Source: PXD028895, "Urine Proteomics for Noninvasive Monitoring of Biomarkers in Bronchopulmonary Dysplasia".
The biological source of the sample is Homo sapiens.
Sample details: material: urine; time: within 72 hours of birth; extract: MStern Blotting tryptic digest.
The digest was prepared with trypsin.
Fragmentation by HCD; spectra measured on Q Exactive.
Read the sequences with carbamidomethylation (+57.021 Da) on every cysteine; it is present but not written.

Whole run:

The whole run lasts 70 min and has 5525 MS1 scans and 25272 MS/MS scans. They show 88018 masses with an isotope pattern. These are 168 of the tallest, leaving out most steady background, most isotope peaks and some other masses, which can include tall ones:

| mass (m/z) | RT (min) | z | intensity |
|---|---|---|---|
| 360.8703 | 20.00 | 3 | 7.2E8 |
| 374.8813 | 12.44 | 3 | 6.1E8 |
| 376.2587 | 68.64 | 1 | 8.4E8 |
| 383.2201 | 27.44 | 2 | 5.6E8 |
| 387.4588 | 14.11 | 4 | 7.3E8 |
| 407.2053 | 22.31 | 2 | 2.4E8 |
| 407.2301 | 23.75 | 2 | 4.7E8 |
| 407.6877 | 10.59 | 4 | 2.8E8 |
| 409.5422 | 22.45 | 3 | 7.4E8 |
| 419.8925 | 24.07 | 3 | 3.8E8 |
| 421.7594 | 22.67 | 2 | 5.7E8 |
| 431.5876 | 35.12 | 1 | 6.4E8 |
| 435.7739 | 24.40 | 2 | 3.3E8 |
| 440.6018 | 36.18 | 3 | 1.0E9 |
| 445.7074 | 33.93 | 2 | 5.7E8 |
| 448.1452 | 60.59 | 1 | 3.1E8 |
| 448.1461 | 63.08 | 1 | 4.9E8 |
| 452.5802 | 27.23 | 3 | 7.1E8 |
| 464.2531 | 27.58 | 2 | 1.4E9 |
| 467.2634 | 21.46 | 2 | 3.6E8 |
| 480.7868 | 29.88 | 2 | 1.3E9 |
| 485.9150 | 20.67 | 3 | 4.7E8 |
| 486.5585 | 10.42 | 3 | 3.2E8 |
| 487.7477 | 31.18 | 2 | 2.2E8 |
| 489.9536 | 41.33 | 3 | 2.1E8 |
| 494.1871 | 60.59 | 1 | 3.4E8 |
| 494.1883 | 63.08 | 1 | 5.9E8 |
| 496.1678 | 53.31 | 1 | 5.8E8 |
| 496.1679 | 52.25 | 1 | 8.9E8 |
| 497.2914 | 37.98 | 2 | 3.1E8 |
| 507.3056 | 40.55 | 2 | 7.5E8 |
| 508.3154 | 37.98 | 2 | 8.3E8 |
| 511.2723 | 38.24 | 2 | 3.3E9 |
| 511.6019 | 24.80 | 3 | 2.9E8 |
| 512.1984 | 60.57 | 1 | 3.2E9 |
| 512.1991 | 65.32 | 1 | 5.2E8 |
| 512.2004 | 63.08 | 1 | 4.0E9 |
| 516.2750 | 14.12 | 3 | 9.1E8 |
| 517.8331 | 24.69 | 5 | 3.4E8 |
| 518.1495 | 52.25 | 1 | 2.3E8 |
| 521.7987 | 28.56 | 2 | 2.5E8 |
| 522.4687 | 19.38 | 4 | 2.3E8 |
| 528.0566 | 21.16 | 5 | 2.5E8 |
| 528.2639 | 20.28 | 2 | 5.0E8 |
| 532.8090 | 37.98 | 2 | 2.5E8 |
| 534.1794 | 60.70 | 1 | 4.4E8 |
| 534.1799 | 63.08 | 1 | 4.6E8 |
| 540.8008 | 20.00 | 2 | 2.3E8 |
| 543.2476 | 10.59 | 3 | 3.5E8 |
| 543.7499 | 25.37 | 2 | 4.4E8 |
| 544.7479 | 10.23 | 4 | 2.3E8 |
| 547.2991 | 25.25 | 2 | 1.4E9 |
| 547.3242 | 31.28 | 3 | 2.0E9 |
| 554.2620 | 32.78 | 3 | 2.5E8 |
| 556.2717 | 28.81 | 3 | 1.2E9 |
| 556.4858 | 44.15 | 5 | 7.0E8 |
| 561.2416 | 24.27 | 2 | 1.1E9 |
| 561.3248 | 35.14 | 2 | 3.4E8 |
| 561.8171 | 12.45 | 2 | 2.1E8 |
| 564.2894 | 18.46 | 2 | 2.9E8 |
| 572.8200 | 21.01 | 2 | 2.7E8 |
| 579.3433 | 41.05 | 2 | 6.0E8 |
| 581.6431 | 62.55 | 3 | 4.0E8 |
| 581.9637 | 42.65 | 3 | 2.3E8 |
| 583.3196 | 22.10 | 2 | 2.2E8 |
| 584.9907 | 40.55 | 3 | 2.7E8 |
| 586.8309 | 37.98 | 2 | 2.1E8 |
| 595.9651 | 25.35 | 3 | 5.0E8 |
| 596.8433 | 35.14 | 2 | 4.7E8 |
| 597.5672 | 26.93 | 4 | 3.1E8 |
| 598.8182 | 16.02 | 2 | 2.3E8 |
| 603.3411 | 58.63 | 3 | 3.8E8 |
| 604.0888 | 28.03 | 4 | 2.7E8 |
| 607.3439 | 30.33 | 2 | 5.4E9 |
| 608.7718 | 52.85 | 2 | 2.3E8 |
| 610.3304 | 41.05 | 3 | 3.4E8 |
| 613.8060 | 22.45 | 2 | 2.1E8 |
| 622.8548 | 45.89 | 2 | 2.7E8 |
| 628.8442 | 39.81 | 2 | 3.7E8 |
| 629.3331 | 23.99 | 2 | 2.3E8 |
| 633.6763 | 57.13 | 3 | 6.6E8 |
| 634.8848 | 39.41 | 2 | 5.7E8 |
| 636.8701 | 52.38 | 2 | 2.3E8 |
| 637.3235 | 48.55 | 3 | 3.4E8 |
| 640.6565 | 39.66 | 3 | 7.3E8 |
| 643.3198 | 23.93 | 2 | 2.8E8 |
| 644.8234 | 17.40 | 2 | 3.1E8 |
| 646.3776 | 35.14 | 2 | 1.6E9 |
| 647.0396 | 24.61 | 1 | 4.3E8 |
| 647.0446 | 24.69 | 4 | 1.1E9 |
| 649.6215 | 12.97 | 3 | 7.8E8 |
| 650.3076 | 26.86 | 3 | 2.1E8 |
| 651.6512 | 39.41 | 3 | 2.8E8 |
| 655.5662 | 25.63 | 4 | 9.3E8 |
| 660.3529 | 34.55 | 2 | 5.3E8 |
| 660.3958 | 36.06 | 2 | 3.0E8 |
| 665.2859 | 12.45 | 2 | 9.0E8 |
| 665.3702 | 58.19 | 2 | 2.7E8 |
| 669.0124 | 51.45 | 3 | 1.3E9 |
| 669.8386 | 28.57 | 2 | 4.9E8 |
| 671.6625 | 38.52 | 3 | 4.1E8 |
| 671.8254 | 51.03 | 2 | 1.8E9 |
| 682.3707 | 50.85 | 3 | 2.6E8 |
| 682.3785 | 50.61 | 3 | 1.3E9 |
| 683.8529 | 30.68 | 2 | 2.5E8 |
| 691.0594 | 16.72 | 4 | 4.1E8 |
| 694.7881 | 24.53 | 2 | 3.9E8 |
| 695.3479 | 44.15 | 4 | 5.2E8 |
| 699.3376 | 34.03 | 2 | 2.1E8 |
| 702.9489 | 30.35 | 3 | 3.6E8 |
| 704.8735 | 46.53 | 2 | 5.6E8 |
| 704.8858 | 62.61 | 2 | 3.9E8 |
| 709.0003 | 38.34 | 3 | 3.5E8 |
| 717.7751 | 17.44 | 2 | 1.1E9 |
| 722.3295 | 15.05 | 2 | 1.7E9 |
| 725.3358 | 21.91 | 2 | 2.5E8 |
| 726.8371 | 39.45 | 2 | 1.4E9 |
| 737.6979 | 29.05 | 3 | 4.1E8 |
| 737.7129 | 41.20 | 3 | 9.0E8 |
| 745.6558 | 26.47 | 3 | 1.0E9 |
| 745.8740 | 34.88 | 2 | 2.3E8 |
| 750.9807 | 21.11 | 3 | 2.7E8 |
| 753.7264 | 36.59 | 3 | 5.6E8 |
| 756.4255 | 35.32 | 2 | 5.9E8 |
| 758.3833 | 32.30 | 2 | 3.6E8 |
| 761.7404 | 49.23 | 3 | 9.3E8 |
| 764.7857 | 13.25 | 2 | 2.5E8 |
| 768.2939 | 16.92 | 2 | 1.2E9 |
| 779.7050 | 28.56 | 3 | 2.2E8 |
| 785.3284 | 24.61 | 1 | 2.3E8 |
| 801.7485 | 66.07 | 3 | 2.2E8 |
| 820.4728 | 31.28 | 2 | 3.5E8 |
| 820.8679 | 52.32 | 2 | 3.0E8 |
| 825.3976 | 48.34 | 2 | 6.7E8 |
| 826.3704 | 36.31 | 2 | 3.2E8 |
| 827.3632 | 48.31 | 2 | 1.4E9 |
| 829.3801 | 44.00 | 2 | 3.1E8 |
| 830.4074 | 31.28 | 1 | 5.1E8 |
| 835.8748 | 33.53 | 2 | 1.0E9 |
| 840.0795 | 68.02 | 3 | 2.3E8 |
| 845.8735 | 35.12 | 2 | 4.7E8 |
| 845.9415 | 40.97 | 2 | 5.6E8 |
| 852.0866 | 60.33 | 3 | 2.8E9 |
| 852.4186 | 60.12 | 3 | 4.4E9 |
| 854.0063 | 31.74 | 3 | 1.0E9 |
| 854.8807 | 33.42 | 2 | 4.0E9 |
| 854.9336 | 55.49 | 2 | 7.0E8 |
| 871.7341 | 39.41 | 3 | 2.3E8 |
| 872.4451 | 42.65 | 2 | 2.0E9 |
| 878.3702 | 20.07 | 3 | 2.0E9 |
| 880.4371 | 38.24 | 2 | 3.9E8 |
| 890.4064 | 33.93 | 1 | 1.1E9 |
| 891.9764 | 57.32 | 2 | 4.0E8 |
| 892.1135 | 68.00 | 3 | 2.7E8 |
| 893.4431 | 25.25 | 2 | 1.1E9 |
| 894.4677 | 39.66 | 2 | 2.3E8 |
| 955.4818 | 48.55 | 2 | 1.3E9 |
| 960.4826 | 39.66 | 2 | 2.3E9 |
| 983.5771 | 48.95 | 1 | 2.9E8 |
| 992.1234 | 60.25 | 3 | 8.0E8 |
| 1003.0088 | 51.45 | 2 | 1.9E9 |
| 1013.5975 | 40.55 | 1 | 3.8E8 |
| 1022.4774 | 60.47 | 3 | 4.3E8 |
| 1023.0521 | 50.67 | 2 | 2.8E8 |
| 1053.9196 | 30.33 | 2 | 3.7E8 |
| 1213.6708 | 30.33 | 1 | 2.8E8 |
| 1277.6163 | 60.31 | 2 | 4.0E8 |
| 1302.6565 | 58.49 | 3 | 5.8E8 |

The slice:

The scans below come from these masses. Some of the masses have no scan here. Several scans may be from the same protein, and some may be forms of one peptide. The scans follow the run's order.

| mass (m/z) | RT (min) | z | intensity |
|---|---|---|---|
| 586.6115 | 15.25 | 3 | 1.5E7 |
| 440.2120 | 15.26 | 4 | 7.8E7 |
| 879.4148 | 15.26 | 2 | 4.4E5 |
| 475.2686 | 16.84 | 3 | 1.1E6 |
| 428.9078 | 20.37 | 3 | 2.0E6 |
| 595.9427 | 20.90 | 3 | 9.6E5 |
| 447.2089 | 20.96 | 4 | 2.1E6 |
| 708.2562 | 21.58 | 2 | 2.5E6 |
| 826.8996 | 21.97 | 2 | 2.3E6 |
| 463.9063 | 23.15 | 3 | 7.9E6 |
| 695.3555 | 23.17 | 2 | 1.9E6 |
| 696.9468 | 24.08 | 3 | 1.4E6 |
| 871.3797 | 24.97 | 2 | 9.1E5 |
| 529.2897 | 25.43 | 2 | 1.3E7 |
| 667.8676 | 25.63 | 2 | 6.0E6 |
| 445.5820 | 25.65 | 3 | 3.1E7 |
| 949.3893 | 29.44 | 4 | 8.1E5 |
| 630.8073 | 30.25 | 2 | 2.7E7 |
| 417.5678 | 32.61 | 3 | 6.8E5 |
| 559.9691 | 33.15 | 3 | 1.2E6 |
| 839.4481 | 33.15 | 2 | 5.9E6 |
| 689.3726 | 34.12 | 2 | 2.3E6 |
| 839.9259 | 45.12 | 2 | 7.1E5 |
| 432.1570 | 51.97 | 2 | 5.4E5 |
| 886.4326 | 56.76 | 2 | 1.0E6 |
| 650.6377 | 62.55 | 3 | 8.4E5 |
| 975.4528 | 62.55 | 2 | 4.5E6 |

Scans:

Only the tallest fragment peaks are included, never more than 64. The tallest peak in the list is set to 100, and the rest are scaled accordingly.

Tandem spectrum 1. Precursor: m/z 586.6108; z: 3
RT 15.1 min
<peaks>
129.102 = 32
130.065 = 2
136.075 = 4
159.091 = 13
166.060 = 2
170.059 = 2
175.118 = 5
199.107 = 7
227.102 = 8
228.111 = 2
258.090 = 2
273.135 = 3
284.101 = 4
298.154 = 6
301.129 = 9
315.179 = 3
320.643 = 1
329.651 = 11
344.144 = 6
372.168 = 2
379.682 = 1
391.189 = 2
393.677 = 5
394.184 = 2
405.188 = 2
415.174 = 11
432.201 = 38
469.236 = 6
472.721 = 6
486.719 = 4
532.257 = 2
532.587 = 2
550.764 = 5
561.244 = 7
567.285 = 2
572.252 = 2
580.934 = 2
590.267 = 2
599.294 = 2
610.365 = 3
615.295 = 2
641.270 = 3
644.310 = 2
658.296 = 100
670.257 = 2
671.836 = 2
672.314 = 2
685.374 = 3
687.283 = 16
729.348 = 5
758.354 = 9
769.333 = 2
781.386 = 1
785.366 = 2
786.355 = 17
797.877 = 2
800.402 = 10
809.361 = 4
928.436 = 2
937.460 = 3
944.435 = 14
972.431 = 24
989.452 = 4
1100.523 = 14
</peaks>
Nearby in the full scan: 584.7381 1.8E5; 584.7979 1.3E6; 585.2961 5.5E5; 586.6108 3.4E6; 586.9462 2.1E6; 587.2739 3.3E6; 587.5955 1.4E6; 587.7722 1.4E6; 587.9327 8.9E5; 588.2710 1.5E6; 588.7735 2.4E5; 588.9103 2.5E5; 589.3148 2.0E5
Peak annotations:
175.12: y1 +R
432.20: y3 +PC
561.24: y4 +E
658.30: y5 +P
329.65: y5++
671.84: y10++
729.35: y11++ +D
797.88: y12++ +H
532.26: y12+++
301.13: b2 +YH
572.25: b4 +DR
687.28: b5 +D
344.14: b5++
786.36: b6 +V
393.68: b6++
972.43: b7 +W
486.72: b7++
1100.52: b8 +K
550.76: b8++
599.29: b9++ +P
415.17: y3-NH3
641.27: y5-NH3
320.64: y5-H2O++
670.26: b5-NH3
273.14: a2
758.35: a6
944.44: a7
580.93: precursor-NH3+++
199.11: int. PE-CO
227.10: int. PE
258.09: int. PC
315.18: int. WK
136.08: immonium Y
159.09: immonium W
532.59: y12+++ isotope
Best candidate: YHDRDVWKPEPCR
Conf.: 99%
Source protein: Collagen alpha-1(I) chain (COL1A1, P02452)

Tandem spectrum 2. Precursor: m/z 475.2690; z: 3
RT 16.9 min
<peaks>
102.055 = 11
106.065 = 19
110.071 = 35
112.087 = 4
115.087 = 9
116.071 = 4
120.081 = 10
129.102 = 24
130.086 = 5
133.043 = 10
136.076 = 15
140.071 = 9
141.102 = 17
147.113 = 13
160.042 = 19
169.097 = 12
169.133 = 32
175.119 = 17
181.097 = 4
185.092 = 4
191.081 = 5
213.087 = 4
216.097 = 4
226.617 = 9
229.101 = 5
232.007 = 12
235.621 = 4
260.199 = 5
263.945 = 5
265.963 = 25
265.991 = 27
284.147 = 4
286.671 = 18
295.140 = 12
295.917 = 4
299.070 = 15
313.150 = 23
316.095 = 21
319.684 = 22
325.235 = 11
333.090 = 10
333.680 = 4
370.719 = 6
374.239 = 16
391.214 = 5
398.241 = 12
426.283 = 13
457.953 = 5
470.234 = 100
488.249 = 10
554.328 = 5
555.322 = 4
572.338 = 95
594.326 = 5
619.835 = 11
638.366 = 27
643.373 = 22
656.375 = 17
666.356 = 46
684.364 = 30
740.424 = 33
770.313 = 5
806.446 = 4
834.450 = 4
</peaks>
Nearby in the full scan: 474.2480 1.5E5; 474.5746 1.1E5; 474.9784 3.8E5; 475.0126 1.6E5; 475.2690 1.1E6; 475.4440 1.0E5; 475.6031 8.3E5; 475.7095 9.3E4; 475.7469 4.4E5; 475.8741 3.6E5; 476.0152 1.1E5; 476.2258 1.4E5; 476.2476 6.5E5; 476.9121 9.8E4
Peak annotations:
147.11: y1 +K
260.20: y2 +L
374.24: y3 +N
572.34: y5 +PT
286.67: y5++
643.37: y6 +A
740.42: y7 +P
370.72: y7++
488.25: b4
684.36: b6 +PV
391.21: b7++ +P
129.10: y1-H2O
130.09: y1-NH3
554.33: y5-H2O
555.32: y5-NH3
213.09: b2-H2O
470.23: b4-H2O
235.62: b4-H2O++
284.15: b5-H2O++
666.36: b6-H2O
333.68: b6-H2O++
834.45: b8-H2O
102.06: a1
656.38: a6
141.10: int. PA-CO
169.10: int. PA
216.10: int. TN
295.14: int. PTN-H2O
313.15: int. PTN
594.33: int. PAPTNL
112.09: immonium R-NH3
Best candidate: ETTRPVPAPTNLK
Conf.: 99%
Source protein: Collagen alpha-1(XII) chain (COL12A1, Q99715)

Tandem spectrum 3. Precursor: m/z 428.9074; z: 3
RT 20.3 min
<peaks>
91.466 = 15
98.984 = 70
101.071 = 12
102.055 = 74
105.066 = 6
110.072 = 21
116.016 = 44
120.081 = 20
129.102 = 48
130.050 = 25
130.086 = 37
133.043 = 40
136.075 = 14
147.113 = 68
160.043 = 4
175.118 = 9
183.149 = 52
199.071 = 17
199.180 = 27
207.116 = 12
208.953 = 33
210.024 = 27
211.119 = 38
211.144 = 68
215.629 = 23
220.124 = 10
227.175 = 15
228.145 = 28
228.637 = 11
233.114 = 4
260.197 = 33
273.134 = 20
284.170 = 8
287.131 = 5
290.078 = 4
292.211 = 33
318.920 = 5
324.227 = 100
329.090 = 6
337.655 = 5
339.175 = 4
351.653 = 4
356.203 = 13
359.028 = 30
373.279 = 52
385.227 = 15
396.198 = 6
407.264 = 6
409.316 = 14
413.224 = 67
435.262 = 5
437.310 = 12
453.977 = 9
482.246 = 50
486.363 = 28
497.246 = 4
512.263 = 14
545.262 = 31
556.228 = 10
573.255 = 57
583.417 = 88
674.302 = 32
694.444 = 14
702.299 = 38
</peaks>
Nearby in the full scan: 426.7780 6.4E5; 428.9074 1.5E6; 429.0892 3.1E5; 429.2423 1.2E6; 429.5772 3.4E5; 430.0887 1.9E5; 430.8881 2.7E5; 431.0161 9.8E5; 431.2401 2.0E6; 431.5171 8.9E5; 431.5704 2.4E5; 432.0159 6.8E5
Peak annotations:
147.11: y1 +K
260.20: y2 +I
373.28: y3 +L
486.36: y4 +I
583.42: y5 +P
292.21: y5++
228.15: b2 +AR
356.20: b3 +Q
413.22: b4 +G
207.12: b4++
573.26: b5 +C
287.13: b5++
702.30: b6 +E
351.65: b6++
129.10: y1-H2O
130.09: y1-NH3
694.44: y6-H2O
211.12: b2-NH3
339.18: b3-NH3
396.20: b4-NH3
556.23: b5-NH3
385.23: a4
545.26: a5
674.30: a6
324.23: int. PIL
437.31: int. PILI
101.07: immonium Q
102.06: immonium E
133.04: immonium C(cam)
Best candidate: ARQGCEPILIK
Conf.: 99%
Source protein: Secreted frizzled-related protein 3 (FRZB, Q92765)

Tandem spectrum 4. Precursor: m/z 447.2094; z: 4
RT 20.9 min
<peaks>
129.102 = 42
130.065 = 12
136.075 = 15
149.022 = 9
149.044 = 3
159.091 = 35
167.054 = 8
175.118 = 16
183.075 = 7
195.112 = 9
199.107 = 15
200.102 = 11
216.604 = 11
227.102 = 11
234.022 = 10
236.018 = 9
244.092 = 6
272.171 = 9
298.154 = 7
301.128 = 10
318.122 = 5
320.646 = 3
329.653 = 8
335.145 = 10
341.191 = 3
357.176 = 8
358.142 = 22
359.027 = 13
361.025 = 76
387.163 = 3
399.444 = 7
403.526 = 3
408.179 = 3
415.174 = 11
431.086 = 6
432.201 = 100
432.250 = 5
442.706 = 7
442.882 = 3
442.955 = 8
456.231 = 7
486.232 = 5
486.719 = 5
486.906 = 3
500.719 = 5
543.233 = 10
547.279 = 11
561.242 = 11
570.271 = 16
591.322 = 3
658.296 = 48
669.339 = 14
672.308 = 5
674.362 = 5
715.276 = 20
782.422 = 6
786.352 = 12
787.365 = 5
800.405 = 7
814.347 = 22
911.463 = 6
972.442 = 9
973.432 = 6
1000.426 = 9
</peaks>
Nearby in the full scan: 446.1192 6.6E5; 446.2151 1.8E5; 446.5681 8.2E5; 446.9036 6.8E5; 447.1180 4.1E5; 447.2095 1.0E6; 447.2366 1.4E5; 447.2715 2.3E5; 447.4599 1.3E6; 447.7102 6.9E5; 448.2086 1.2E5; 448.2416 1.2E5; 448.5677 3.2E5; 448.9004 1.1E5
Against scan 1, the neutral mass is about 28.00 Da heavier. Shared peaks include scan 1's y1, y3, y4, y5 and y5++. Shifted by that mass, divided by the ion's charge: that scan's b5 to 715.28, b5++ to 358.14, b6 to 814.35, b7 to 1000.43, b7++ to 500.72.
Peak annotations:
175.12: y1 +R
335.15: y2 +C
432.20: y3 +P
216.60: y3++
561.24: y4 +E
658.30: y5 +P
329.65: y5++
399.44: y12++++
715.28: b5
358.14: b5++
814.35: b6 +V
1000.43: b7 +W
500.72: b7++
318.12: y2-NH3
415.17: y3-NH3
543.23: y4-H2O
320.65: y5-H2O++
301.13: a2
786.35: a6
442.71: precursor-H2O++++
442.96: precursor-NH3++++
199.11: int. PE-CO
227.10: int. PE
387.16: int. DRD
486.23: int. DRDV
136.08: immonium Y
159.09: immonium W
Best candidate: [Formyl]-YHDRDVWKPEPCR
Conf.: 70%
Source protein: Collagen alpha-1(I) chain (COL1A1, P02452), if the peptide is right

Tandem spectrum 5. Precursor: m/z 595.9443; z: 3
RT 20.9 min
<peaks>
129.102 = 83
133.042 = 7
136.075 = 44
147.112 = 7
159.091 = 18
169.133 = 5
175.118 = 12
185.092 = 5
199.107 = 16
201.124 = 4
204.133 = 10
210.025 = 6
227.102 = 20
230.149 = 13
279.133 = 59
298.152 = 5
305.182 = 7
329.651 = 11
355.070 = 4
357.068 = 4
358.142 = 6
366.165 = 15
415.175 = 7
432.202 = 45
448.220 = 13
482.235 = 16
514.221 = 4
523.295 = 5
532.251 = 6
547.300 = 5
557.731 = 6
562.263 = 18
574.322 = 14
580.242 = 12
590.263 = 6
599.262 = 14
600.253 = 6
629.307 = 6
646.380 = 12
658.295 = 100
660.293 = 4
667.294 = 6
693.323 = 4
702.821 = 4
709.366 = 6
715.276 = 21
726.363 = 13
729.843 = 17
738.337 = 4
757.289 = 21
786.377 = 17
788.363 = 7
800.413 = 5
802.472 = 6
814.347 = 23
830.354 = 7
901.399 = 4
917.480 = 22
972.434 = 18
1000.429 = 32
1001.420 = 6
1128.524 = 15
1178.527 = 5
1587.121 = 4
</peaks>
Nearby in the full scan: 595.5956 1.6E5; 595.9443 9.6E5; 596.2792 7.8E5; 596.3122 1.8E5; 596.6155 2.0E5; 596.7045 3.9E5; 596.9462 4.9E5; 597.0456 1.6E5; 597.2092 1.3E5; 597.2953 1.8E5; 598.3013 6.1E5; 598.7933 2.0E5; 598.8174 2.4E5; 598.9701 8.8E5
Relative to scan 1, this peptide measures about 28.00 Da heavier. The peaks in common include that scan's y1, y3, y5, y5++ and y12+++. Shifted by that mass, divided by the ion's charge: that scan's b4 to 600.25, b5 to 715.28, b5++ to 358.14, b6 to 814.35, b7 to 1000.43.
Peak annotations:
175.12: y1 +R
432.20: y3 +PC
658.30: y5 +PE
329.65: y5++
532.25: y12+++
600.25: b4
715.28: b5 +D
358.14: b5++
814.35: b6 +V
1000.43: b7 +W
1128.52: b8 +K
415.18: y3-NH3
972.43: a7
590.26: precursor-NH3+++
133.04: immonium C(cam)
136.08: immonium Y
159.09: immonium W
Best candidate: [Formyl]-YHDRDVWKPEPCR
Conf.: 90%
Source protein: Collagen alpha-1(I) chain (COL1A1, P02452)

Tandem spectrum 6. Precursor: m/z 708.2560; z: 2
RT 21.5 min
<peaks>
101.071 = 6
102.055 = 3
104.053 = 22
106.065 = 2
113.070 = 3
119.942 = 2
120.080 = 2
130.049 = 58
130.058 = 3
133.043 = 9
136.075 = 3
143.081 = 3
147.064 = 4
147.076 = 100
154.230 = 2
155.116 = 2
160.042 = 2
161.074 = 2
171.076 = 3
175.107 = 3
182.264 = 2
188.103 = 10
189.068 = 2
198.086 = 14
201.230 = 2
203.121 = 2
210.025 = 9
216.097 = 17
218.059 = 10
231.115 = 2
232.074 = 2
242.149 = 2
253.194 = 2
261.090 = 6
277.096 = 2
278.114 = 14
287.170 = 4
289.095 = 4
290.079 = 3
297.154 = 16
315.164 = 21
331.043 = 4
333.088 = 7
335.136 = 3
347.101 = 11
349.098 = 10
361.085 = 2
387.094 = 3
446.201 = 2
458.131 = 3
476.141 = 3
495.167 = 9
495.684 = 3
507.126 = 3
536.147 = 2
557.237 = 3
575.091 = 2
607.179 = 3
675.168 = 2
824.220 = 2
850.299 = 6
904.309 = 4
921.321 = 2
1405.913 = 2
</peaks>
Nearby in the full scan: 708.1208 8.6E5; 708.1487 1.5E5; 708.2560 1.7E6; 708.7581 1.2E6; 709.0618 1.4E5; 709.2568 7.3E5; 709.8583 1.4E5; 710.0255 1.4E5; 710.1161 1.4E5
Peak annotations:
147.08: y1 +Q
278.11: y2 +M
335.14: y3 +G
495.17: y4 +C
216.10: b2 +NT
315.16: b3 +V
446.20: b4 +M
850.30: b7 +ECD
130.05: y1-NH3
261.09: y2-NH3
198.09: b2-H2O
297.15: b3-H2O
557.24: b5-H2O
904.31: b8-NH3
188.10: a2
287.17: a3
161.07: int. GM-CO
189.07: int. GM
203.12: int. VM-CO
218.06: int. CG
231.12: int. VM
232.07: int. AC
289.10: int. ACG
290.08: int. EC
347.10: int. CDA
349.10: int. CGM
476.14: int. ECDA
507.13: int. CDAC
536.15: int. MECD
101.07: immonium Q
102.06: immonium E
104.05: immonium M
133.04: immonium C(cam)
Best candidate: NTVMECDACGMQ
Conf.: 99%
Source protein: Cartilage oligomeric matrix protein (COMP, P49747)

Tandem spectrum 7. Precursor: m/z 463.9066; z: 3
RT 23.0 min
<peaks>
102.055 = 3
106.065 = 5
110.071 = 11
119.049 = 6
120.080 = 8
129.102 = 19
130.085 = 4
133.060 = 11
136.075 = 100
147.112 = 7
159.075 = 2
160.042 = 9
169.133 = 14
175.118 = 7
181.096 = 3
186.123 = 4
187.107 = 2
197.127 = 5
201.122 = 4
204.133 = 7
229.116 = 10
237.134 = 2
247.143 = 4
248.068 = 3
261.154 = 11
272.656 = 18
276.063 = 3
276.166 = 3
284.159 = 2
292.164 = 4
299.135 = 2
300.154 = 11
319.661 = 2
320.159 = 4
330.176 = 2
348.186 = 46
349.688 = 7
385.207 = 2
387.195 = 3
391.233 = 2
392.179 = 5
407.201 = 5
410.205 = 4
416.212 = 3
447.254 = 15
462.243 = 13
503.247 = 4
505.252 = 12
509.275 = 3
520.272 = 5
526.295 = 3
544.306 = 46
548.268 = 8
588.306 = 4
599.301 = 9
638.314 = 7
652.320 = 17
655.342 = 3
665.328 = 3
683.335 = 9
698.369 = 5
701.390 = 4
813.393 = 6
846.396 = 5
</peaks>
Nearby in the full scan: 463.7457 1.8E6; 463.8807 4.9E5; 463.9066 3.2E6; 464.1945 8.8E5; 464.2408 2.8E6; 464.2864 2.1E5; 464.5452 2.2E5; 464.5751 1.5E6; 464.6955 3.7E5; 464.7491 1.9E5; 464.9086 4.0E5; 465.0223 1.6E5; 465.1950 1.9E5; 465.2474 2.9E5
Peak annotations:
147.11: y1 +K
204.13: y2 +G
261.15: y3 +G
348.19: y4 +S
447.25: y5 +V
544.31: y6 +P
272.66: y6++
292.16: b2 +YK
391.23: b3 +V
520.27: b4 +E
683.34: b5 +Y
846.40: b6 +Y
129.10: y1-H2O
130.09: y1-NH3
186.12: y2-H2O
187.11: y2-NH3
330.18: y4-H2O
526.30: y6-H2O
503.25: b4-NH3
665.33: b5-H2O
655.34: a5
169.13: int. PV-CO
197.13: int. PV
201.12: int. VE-CO
229.12: int. VE
284.16: int. PVS
392.18: int. VEY
102.06: immonium E
136.08: immonium Y
Best candidate: YKVEYYPVSGGK
Conf.: 99%
Source protein: Collagen alpha-1(XII) chain (COL12A1, Q99715)

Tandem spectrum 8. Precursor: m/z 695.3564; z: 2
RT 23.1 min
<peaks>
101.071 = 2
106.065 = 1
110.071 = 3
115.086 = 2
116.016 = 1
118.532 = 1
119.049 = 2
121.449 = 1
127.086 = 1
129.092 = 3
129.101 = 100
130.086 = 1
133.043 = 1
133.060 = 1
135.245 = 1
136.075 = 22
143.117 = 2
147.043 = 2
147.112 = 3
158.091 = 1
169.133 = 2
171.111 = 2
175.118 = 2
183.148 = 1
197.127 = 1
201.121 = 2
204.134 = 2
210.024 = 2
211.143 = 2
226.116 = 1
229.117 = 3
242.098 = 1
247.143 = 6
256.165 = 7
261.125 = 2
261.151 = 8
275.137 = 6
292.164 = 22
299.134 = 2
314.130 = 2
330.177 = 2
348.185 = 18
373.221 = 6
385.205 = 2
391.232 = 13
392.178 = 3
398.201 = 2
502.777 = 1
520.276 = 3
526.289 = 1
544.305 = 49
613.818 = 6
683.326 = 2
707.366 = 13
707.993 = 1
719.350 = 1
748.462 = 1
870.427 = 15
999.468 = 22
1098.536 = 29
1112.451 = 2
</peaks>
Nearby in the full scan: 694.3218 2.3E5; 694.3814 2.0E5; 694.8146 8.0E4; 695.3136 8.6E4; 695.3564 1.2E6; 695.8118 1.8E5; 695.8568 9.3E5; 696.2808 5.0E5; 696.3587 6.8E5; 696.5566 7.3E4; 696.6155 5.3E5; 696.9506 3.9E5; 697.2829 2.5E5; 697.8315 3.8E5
The same neutral mass as scan 7, in a different charge state and at about the same time. Recurring here: scan 7's b3, b4, b5, y1, y2, y3, y4 and y6.
Peak annotations:
147.11: y1 +K
204.13: y2 +G
261.15: y3 +G
348.19: y4 +S
544.31: y6 +PV
707.37: y7 +Y
870.43: y8 +Y
999.47: y9 +E
1098.54: y10 +V
613.82: y11++ +K
292.16: b2 +YK
391.23: b3 +V
520.28: b4 +E
683.33: b5 +Y
129.10: y1-H2O
130.09: y1-NH3
330.18: y4-H2O
526.29: y6-H2O
275.14: b2-NH3
373.22: b3-H2O
169.13: int. PV-CO
197.13: int. PV
201.12: int. VE-CO
229.12: int. VE
392.18: int. VEY
398.20: int. PVSGG
136.08: immonium Y
Best candidate: YKVEYYPVSGGK
Conf.: 99%
Source protein: Collagen alpha-1(XII) chain (COL12A1, Q99715)

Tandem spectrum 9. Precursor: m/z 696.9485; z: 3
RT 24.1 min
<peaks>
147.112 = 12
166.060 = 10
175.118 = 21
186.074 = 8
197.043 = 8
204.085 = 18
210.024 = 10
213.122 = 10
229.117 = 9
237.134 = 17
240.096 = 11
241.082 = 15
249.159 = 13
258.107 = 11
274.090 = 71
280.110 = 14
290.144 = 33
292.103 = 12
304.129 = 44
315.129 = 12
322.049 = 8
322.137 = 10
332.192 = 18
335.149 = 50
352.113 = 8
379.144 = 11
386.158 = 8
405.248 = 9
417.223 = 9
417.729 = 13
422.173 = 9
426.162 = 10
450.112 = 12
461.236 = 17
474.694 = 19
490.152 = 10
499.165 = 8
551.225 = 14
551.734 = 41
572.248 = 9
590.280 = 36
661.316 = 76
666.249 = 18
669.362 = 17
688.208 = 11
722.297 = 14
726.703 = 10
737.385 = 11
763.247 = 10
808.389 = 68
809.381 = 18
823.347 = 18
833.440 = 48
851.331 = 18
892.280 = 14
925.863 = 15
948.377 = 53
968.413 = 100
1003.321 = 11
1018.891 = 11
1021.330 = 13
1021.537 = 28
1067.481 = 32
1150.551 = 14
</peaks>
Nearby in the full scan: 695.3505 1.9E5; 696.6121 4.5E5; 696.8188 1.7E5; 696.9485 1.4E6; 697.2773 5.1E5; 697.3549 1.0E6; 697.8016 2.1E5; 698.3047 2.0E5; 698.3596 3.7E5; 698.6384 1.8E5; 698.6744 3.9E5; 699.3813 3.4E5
Peak annotations:
175.12: y1 +R
335.15: y2 +C
551.23: y4 +TD
666.25: y5 +D
851.33: y7 +GQ
426.16: y7++
948.38: y8 +P
474.69: y8++
551.73: y10++ +PG
322.14: b3 +GTY
304.13: b3-H2O
Best candidate: GTYLYNDCPGPGQDTDCR
Conf.: 90%
Source protein: Isoform 5 of Tumor necrosis factor receptor superfamily member 1A (TNFRSF1A, P19438-5) (or a close relative)

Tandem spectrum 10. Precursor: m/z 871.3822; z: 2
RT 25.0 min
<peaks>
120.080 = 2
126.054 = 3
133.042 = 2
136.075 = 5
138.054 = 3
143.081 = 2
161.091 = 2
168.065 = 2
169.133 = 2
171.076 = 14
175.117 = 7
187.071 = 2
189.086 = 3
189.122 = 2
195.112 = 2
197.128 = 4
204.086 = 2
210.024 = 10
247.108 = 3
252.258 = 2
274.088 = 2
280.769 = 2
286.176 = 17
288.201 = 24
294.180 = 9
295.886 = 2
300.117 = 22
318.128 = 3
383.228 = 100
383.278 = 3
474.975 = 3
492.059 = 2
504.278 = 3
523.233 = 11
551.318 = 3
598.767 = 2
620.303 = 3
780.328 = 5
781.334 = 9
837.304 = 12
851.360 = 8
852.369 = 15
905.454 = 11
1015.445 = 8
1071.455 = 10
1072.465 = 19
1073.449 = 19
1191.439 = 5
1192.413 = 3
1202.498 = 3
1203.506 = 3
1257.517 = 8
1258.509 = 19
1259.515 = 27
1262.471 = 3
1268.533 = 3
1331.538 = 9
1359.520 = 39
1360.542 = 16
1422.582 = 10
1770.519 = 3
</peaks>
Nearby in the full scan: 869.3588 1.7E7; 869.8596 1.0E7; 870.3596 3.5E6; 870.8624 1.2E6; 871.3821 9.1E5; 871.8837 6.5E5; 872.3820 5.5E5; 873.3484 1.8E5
Peak annotations:
189.12: y2 +VA
286.18: y3 +P
383.23: y4 +P
551.32: y6 +PA
905.45: y9 +PPC
837.30: b6
1191.44: b9 +PPC
1359.52: b11 +PA
1331.54: a11
294.18: int. PPV
523.23: int. PPCPA
133.04: immonium C(cam)
Best candidate: KCCVECPPCPAPPVA
Conf.: 80%
Source protein: Immunoglobulin heavy constant gamma 2 (IGHG2, P01859), if the peptide is right

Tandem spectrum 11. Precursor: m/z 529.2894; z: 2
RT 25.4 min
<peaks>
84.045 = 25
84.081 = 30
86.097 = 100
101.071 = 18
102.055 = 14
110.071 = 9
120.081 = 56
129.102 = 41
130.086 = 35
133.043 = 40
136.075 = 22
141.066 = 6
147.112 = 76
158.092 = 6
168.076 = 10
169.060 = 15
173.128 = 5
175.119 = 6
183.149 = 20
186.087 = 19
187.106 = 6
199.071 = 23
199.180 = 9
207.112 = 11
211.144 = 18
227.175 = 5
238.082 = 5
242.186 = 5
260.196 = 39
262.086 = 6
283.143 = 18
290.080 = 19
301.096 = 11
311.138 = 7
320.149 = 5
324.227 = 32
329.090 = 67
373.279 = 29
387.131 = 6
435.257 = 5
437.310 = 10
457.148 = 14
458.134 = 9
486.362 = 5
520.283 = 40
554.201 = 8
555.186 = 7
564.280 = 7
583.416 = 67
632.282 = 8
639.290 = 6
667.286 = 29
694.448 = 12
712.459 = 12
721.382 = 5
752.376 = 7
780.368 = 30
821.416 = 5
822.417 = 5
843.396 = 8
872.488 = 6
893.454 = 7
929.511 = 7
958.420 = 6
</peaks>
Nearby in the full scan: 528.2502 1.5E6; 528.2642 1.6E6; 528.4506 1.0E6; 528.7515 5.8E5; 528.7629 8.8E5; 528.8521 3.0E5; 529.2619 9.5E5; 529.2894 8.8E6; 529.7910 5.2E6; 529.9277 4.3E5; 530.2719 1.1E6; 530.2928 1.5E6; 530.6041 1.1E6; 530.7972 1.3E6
Relative to scan 3, the neutral mass is about 227.14 Da lighter. Shared peaks include scan 3's y1, y2, y3, y4 and y5. Shifted by that mass: that scan's b4 to 186.09 (b2 here).
Peak annotations:
147.11: y1 +K
260.20: y2 +I
373.28: y3 +L
486.36: y4 +I
583.42: y5 +P
712.46: y6 +E
872.49: y7 +C
929.51: y8 +G
186.09: b2 +QG
129.10: y1-H2O
130.09: y1-NH3
242.19: y2-H2O
694.45: y6-H2O
168.08: b2-H2O
169.06: b2-NH3
329.09: b3-NH3
457.15: b4-H2O
458.13: b4-NH3
554.20: b5-H2O
555.19: b5-NH3
667.29: b6-H2O
780.37: b7-H2O
893.45: b8-H2O
101.07: a1
158.09: a2
520.28: precursor-H2O++
183.15: int. PI-CO
199.18: int. IL-CO
211.14: int. PI
227.18: int. IL
262.09: int. CE-CO
290.08: int. CE
324.23: int. PIL
387.13: int. CEP
437.31: int. PILI
84.05: immonium E-H2O
84.08: immonium K-NH3
86.10: immonium L/I
102.06: immonium E
133.04: immonium C(cam)
Best candidate: QGCEPILIK
Conf.: 99%
Source protein: Secreted frizzled-related protein 3 (FRZB, Q92765)

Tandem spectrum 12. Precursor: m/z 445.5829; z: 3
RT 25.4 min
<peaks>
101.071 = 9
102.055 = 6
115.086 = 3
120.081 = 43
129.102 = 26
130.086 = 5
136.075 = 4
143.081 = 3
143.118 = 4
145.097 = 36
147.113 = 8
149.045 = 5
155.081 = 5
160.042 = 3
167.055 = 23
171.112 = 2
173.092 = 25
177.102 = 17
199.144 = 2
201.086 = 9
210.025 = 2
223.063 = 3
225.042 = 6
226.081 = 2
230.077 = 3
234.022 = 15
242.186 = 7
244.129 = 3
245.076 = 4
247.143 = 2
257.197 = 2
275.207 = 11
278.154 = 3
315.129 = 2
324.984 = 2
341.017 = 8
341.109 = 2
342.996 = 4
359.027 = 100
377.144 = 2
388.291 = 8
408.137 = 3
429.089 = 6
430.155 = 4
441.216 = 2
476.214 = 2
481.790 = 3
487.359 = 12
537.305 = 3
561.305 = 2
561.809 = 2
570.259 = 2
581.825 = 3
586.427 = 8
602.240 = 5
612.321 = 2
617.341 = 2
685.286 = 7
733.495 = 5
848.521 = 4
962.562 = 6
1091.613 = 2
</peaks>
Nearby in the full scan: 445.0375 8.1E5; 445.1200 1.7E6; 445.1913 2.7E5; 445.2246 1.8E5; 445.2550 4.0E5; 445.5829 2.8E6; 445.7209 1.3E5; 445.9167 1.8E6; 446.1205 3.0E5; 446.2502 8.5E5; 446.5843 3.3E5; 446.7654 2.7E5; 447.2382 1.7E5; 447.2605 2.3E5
Peak annotations:
147.11: y1 +K
275.21: y2 +K
388.29: y3 +L
487.36: y4 +V
586.43: y5 +V
733.50: y6 +F
848.52: y7 +D
962.56: y8 +N
481.79: y8++
1091.61: y9 +E
581.83: y10++ +A
617.34: y11++ +A
173.09: b2 +TA
244.13: b3 +A
602.24: b6 +END
129.10: y1-H2O
130.09: y1-NH3
257.20: y2-H2O
537.31: y9-H2O++
155.08: b2-H2O
145.10: a2
315.13: int. AEN
377.14: int. NDF
430.16: int. AEND
476.21: int. NDFV
102.06: immonium E
120.08: immonium F
Best candidate: TAAENDFVVLKK
Conf.: 99%
Source protein: Keratin, type II cytoskeletal 4 (KRT4, P19013) (or a close relative), a common contaminant

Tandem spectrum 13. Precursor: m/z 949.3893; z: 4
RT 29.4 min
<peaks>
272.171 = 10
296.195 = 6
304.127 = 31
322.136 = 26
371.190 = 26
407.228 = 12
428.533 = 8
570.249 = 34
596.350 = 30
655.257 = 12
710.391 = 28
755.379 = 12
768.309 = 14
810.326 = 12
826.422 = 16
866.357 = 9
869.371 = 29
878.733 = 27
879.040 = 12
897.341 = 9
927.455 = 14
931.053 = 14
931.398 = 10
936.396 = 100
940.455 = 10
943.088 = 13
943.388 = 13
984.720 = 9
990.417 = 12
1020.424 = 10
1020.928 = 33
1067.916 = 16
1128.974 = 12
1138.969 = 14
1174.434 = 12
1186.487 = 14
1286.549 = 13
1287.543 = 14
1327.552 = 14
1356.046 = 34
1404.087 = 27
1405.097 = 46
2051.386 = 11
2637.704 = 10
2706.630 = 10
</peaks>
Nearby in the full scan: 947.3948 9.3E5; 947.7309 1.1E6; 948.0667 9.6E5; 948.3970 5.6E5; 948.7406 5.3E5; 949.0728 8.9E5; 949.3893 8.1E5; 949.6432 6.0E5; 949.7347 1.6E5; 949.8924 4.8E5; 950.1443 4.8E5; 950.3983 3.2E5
Peak annotations: none made
Best candidate: no peptide assigned

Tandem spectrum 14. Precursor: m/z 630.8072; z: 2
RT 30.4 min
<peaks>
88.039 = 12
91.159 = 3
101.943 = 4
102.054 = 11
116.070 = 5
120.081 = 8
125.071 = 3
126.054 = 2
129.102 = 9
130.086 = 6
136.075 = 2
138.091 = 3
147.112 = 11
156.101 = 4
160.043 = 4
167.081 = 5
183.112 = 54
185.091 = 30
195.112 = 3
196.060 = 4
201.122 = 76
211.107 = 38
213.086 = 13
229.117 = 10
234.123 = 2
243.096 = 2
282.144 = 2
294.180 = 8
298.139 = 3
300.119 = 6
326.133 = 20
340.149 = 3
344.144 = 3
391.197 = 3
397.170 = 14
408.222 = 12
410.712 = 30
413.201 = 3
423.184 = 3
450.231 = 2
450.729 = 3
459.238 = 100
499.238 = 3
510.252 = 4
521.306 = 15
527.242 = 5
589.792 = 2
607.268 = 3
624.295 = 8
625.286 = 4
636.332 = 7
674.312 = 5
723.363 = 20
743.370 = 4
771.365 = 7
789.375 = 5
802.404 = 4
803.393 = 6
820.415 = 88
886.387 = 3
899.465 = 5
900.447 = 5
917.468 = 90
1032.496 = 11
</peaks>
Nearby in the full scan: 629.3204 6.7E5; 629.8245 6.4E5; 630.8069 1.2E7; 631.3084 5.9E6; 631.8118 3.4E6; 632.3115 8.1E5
Peak annotations:
147.11: y1 +K
294.18: y2 +F
408.22: y3 +N
521.31: y4 +L
636.33: y5 +D
723.36: y6 +S
820.42: y7 +P
410.71: y7++
917.47: y8 +P
459.24: y8++
1032.50: y9 +D
229.12: b2 +EV
344.14: b3 +D
625.29: b6 +PPS
129.10: y1-H2O
130.09: y1-NH3
391.20: y3-NH3
802.40: y7-H2O
803.39: y7-NH3
899.47: y8-H2O
900.45: y8-NH3
450.23: y8-H2O++
450.73: y8-NH3++
211.11: b2-H2O
326.13: b3-H2O
423.18: b4-H2O
607.27: b6-H2O
102.05: a1
201.12: a2
167.08: int. PS-H2O
185.09: int. PS
195.11: int. PP
213.09: int. DP
282.14: int. PPS
300.12: int. PSD
397.17: int. DPPS
413.20: int. PSDL
510.25: int. PPSDL
527.24: int. PSDLN
624.30: int. PPSDLN
674.31: int. PSDLNF
88.04: immonium D
120.08: immonium F
Best candidate: EVDPPSDLNFK
Conf.: 99%
Source protein: Collagen alpha-1(XII) chain (COL12A1, Q99715)

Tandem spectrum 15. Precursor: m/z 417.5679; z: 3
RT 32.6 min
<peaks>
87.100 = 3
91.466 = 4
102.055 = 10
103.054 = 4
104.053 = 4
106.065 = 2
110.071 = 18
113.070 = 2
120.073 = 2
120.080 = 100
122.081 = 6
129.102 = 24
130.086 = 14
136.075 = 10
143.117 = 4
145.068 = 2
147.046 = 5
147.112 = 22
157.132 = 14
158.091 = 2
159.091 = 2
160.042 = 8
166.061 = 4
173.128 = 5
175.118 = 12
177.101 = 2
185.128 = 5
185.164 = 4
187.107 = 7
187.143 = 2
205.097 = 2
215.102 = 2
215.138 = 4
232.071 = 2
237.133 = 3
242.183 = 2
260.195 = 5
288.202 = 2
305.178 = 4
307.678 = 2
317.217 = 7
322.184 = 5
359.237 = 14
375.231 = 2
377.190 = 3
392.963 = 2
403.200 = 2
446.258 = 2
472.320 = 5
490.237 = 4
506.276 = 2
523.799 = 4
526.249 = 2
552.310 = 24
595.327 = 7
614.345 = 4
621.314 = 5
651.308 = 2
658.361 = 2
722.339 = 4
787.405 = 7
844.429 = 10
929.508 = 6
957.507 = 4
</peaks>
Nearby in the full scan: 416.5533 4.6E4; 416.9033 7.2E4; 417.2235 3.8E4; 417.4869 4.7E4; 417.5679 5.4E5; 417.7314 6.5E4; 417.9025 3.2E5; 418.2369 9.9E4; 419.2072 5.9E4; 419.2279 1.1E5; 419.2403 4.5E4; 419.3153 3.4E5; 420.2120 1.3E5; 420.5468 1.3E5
Peak annotations:
147.11: y1 +K
260.20: y2 +L
317.22: y3 +G
446.26: y4 +E
614.35: y6 +PA
307.68: y6++
523.80: y9++ +YRL
552.31: y10++ +G
205.10: b2 +FG
129.10: y1-H2O
130.09: y1-NH3
242.18: y2-H2O
177.10: a2
377.19: int. GYR
102.06: immonium E
120.08: immonium F
136.08: immonium Y
Best candidate: FGYRLPAEGLK
Conf.: 99%
Source protein: E3 ubiquitin-protein ligase RNF13 (RNF13, O43567)

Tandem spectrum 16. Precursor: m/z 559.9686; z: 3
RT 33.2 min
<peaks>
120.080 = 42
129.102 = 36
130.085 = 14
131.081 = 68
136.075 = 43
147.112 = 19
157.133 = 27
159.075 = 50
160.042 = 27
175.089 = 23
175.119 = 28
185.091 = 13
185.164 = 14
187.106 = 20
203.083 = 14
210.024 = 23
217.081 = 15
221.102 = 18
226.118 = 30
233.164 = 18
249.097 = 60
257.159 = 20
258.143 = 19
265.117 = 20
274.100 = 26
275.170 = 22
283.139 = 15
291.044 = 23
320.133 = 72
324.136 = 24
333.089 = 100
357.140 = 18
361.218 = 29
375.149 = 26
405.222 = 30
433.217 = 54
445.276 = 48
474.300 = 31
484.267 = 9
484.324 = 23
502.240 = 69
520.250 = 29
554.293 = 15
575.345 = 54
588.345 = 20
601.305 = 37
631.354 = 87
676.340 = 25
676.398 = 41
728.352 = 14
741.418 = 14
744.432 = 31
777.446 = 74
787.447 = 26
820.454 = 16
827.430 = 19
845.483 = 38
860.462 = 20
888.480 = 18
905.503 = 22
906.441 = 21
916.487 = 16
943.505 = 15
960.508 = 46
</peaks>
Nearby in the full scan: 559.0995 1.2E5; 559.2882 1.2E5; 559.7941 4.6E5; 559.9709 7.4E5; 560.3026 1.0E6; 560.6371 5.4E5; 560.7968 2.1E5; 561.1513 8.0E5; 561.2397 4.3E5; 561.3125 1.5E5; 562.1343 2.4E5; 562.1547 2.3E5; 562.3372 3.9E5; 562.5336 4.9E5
Peak annotations:
175.12: y1 +R
361.22: y3 +SV
474.30: y4 +L
575.35: y5 +T
676.40: y6 +T
777.45: y7 +T
905.50: y8 +Q
249.10: b2 +[Gln->pyro-Glu]-QH
320.13: b3 +A
433.22: b4 +L
520.25: b5 +S
676.34: b7 +VG
257.16: y2-NH3
888.48: y8-NH3
502.24: b5-H2O
601.31: b6-H2O
221.10: a2
405.22: a4
554.29: precursor-NH3+++
283.14: int. GPQ
Best candidate: [Gln->pyro-Glu]-QHALSVGPQTTTLSVR
Conf.: 99%
Source protein: Collagen alpha-1(XII) chain (COL12A1, Q99715)
Another precursor seems to contribute: SADTLWGIQK, 2+, precursor 559.79. Ions: y1 147.11, b2 159.08, b3 274.10, y2 275.17, b4 375.15, y4 445.28, y5 631.35, y7 845.48, y8 960.51

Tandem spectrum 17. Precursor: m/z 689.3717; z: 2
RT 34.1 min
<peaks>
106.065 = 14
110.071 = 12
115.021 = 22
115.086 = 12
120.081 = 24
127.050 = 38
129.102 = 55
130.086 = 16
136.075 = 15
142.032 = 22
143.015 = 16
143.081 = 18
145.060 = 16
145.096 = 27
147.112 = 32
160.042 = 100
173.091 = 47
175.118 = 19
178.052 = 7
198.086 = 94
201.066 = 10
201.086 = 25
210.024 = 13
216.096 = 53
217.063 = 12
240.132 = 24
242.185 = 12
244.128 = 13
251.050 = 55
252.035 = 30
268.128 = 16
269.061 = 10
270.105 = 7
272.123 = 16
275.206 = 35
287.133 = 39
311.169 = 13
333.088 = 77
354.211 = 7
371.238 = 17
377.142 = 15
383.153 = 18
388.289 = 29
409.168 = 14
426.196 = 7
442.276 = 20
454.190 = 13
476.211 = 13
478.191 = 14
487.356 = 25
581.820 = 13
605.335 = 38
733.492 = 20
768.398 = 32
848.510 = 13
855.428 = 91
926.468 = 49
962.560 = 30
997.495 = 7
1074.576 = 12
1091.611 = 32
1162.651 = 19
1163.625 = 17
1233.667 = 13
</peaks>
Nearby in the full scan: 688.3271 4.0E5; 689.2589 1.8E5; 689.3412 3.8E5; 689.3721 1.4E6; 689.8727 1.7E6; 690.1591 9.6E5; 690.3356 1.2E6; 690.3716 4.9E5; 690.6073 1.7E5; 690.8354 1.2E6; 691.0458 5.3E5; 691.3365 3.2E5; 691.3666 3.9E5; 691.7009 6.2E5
Compared with scan 12, this peptide measures about 43.00 Da heavier. Shared peaks include scan 12's y2, y3, y4, y6, y7, y8, y9 and y10++. Moved by the same mass: that scan's b2 to 216.10, b3 to 287.13.
Peak annotations:
147.11: y1 +K
275.21: y2 +K
388.29: y3 +L
487.36: y4 +V
733.49: y6 +FV
848.51: y7 +D
962.56: y8 +N
1091.61: y9 +E
1162.65: y10 +A
581.82: y10++
1233.67: y11 +A
145.06: b1 +[Carbamyl]-T
216.10: b2 +A
287.13: b3 +A
129.10: y1-H2O
130.09: y1-NH3
1074.58: y9-NH3
198.09: b2-H2O
272.12: int. AAE
377.14: int. NDF
476.21: int. NDFV
120.08: immonium F
Best candidate: [Carbamyl]-TAAENDFVVLKK
Conf.: 85%
Source protein: Keratin, type II cytoskeletal 4 (KRT4, P19013) (or a close relative), a common contaminant

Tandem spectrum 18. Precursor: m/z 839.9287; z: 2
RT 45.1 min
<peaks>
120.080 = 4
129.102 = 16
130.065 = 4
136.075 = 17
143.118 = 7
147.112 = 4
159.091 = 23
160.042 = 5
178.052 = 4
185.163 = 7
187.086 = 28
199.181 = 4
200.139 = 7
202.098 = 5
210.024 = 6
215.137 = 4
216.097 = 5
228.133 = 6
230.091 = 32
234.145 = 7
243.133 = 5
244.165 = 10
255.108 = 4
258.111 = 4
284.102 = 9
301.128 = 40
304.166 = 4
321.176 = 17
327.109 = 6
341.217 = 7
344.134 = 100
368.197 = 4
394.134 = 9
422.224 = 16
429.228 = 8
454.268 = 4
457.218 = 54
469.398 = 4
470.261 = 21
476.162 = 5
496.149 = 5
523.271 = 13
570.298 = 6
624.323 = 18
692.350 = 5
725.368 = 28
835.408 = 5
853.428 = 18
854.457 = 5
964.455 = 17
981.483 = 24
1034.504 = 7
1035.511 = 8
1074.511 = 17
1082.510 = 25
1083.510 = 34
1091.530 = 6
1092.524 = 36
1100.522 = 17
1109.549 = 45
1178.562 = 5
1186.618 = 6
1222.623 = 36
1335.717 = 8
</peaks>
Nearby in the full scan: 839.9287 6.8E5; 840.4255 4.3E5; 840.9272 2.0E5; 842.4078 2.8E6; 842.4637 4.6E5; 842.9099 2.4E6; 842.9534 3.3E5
Peak annotations:
147.11: y1 +K
234.15: y2 +S
321.18: y3 +S
422.22: y4 +T
523.27: y5 +T
624.32: y6 +T
725.37: y7 +T
853.43: y8 +Q
981.48: y9 +Q
1109.55: y10 +Q
1222.62: y11 +L
1335.72: y12 +L
230.09: b1 +[Carbamyl]-W
344.13: b2 +N
457.22: b3 +L
570.30: b4 +L
129.10: y1-H2O
835.41: y8-H2O
964.46: y9-NH3
1091.53: y10-H2O
1092.52: y10-NH3
327.11: b2-NH3
202.10: a1
429.23: a3
200.14: int. NL-CO
228.13: int. NL
341.22: int. NLL
159.09: immonium W
Best candidate: [Carbamyl]-WNLLQQQTTTTSSK
Conf.: 90%
Source protein: Keratin, type II cytoskeletal 4 (KRT4, P19013) (or a close relative), a common contaminant

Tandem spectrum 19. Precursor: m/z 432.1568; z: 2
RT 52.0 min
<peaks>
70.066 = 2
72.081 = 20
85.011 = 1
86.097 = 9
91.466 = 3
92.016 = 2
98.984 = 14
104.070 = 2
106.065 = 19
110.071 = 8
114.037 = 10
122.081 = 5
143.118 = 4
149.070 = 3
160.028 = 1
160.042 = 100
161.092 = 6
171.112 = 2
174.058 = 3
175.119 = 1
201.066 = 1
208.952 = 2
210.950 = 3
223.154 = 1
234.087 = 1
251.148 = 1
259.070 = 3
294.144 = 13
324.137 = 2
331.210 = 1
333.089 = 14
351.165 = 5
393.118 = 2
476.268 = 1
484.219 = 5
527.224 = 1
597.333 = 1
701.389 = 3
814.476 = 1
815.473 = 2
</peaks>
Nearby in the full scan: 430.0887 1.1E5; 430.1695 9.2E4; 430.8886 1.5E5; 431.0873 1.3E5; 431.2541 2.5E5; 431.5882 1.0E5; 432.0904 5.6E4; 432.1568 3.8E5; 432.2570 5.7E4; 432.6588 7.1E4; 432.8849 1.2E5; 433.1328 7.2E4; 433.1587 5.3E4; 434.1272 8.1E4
Peak annotations: none made
Best candidate: no confident match

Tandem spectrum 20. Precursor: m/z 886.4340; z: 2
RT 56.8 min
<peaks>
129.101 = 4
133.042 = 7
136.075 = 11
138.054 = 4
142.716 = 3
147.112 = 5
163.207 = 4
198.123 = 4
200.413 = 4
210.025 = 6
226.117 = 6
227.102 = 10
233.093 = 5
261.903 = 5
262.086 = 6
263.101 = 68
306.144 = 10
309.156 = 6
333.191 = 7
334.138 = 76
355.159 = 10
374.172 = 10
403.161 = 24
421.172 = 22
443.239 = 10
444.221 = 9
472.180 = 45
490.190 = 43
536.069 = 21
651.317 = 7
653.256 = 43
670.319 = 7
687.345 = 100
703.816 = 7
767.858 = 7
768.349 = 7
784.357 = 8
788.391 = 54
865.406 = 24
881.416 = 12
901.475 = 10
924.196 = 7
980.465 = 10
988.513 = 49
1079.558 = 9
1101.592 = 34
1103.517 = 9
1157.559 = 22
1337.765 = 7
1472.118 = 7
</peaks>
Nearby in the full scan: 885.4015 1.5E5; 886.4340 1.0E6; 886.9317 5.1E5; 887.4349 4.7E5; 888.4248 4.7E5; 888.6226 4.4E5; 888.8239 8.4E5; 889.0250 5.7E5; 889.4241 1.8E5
Peak annotations:
147.11: y1 +K
333.19: y2 +W
687.35: y5 +PEQ
788.39: y6 +T
901.48: y7 +L
988.51: y8 +S
1101.59: y9 +L
263.10: b2 +[Formyl]-YA
334.14: b3 +A
421.17: b4 +S
784.36: b7 +SYL
129.10: y1-H2O
443.24: y3-H2O
444.22: y3-NH3
670.32: y5-NH3
403.16: b4-H2O
490.19: b5-H2O
653.26: b6-H2O
306.14: a3
227.10: int. PE
355.16: int. PEQ
136.08: immonium Y
Best candidate: [Formyl]-YAASSYLSLTPEQWK
Conf.: 90%
Source protein: Immunoglobulin lambda-1 light chain (P0DOX8) (or a close relative)

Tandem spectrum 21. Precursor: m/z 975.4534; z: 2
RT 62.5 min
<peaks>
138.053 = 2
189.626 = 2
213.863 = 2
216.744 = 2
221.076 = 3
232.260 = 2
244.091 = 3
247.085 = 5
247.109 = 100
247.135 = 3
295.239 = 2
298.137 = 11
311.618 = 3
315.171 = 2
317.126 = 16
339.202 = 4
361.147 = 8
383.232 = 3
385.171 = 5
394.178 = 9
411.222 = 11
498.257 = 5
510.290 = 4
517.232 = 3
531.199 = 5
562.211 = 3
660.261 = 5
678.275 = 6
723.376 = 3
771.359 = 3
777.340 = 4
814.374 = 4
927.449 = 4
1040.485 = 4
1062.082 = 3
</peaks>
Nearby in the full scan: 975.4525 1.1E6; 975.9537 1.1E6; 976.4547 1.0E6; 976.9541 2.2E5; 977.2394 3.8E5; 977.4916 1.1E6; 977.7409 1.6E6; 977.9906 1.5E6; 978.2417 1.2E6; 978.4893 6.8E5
Peak annotations:
247.11: y2 +PM
394.18: y3 +F
317.13: b3 +GVC
814.37: b8
927.45: b9 +I
244.09: int. ADG
298.14: int. PEA
385.17: int. SPEA
411.22: int. PEAI
510.29: int. PEAIV
Best candidate: GVCISPEAIVTADGADFPM
Conf.: 90%
Source protein: Secreted frizzled-related protein 3 (FRZB, Q92765)

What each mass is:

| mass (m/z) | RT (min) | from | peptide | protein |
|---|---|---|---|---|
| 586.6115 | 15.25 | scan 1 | YHDRDVWKPEPCR | COL1A1 |
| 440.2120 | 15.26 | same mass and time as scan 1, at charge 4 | YHDRDVWKPEPCR | COL1A1 |
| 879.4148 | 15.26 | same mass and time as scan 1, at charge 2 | YHDRDVWKPEPCR | COL1A1 |
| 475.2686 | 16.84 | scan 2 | ETTRPVPAPTNLK | COL12A1 |
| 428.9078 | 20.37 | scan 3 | ARQGCEPILIK | FRZB |
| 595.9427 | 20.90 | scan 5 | [Formyl]-YHDRDVWKPEPCR | COL1A1 |
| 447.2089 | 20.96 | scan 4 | [Formyl]-YHDRDVWKPEPCR (uncertain) | COL1A1, if the peptide is right |
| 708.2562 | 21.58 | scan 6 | NTVMECDACGMQ | COMP |
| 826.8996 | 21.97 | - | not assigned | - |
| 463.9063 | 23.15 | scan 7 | YKVEYYPVSGGK | COL12A1 |
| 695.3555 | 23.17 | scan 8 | YKVEYYPVSGGK | COL12A1 |
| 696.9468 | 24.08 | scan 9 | GTYLYNDCPGPGQDTDCR | TNFRSF1A (or a close relative) |
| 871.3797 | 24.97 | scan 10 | KCCVECPPCPAPPVA (uncertain) | IGHG2, if the peptide is right |
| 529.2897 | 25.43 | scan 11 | QGCEPILIK | FRZB |
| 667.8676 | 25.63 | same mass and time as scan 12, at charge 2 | TAAENDFVVLKK | KRT4 (or a close relative), a contaminant |
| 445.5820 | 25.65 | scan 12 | TAAENDFVVLKK | KRT4 (or a close relative), a contaminant |
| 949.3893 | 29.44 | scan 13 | not assigned | - |
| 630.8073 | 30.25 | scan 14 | EVDPPSDLNFK | COL12A1 |
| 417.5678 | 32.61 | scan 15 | FGYRLPAEGLK | RNF13 |
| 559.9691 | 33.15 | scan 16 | [Gln->pyro-Glu]-QHALSVGPQTTTLSVR | COL12A1 |
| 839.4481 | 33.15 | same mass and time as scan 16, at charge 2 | [Gln->pyro-Glu]-QHALSVGPQTTTLSVR | COL12A1 |
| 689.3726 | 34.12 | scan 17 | [Carbamyl]-TAAENDFVVLKK | KRT4 (or a close relative), a contaminant |
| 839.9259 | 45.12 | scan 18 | [Carbamyl]-WNLLQQQTTTTSSK | KRT4 (or a close relative), a contaminant |
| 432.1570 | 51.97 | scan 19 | not assigned | - |
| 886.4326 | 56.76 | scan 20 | [Formyl]-YAASSYLSLTPEQWK | Immunoglobulin lambda-1 light chain (P0DOX8) (or a close relative) |
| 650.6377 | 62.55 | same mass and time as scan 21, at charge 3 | GVCISPEAIVTADGADFPM | FRZB |
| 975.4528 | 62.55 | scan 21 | GVCISPEAIVTADGADFPM | FRZB |

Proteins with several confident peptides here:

- Scans 2, 7, 8, 14 and 16: 4 peptides of Collagen alpha-1(XII) chain (COL12A1, Q99715). These scans cover residues 24-34, 377-392, 1415-1426 and 1650-1662 of its 3063 residues.
- Scans 3, 11 and 21: 3 peptides of Secreted frizzled-related protein 3 (FRZB, Q92765). These scans cover residues 115-125 and 145-163 of its 325 residues.
- Scans 12, 17 and 18: 2 peptides of Keratin, type II cytoskeletal 4 (KRT4, P19013), a common contaminant. These scans cover residues 169-182 and 235-246 of its 520 residues.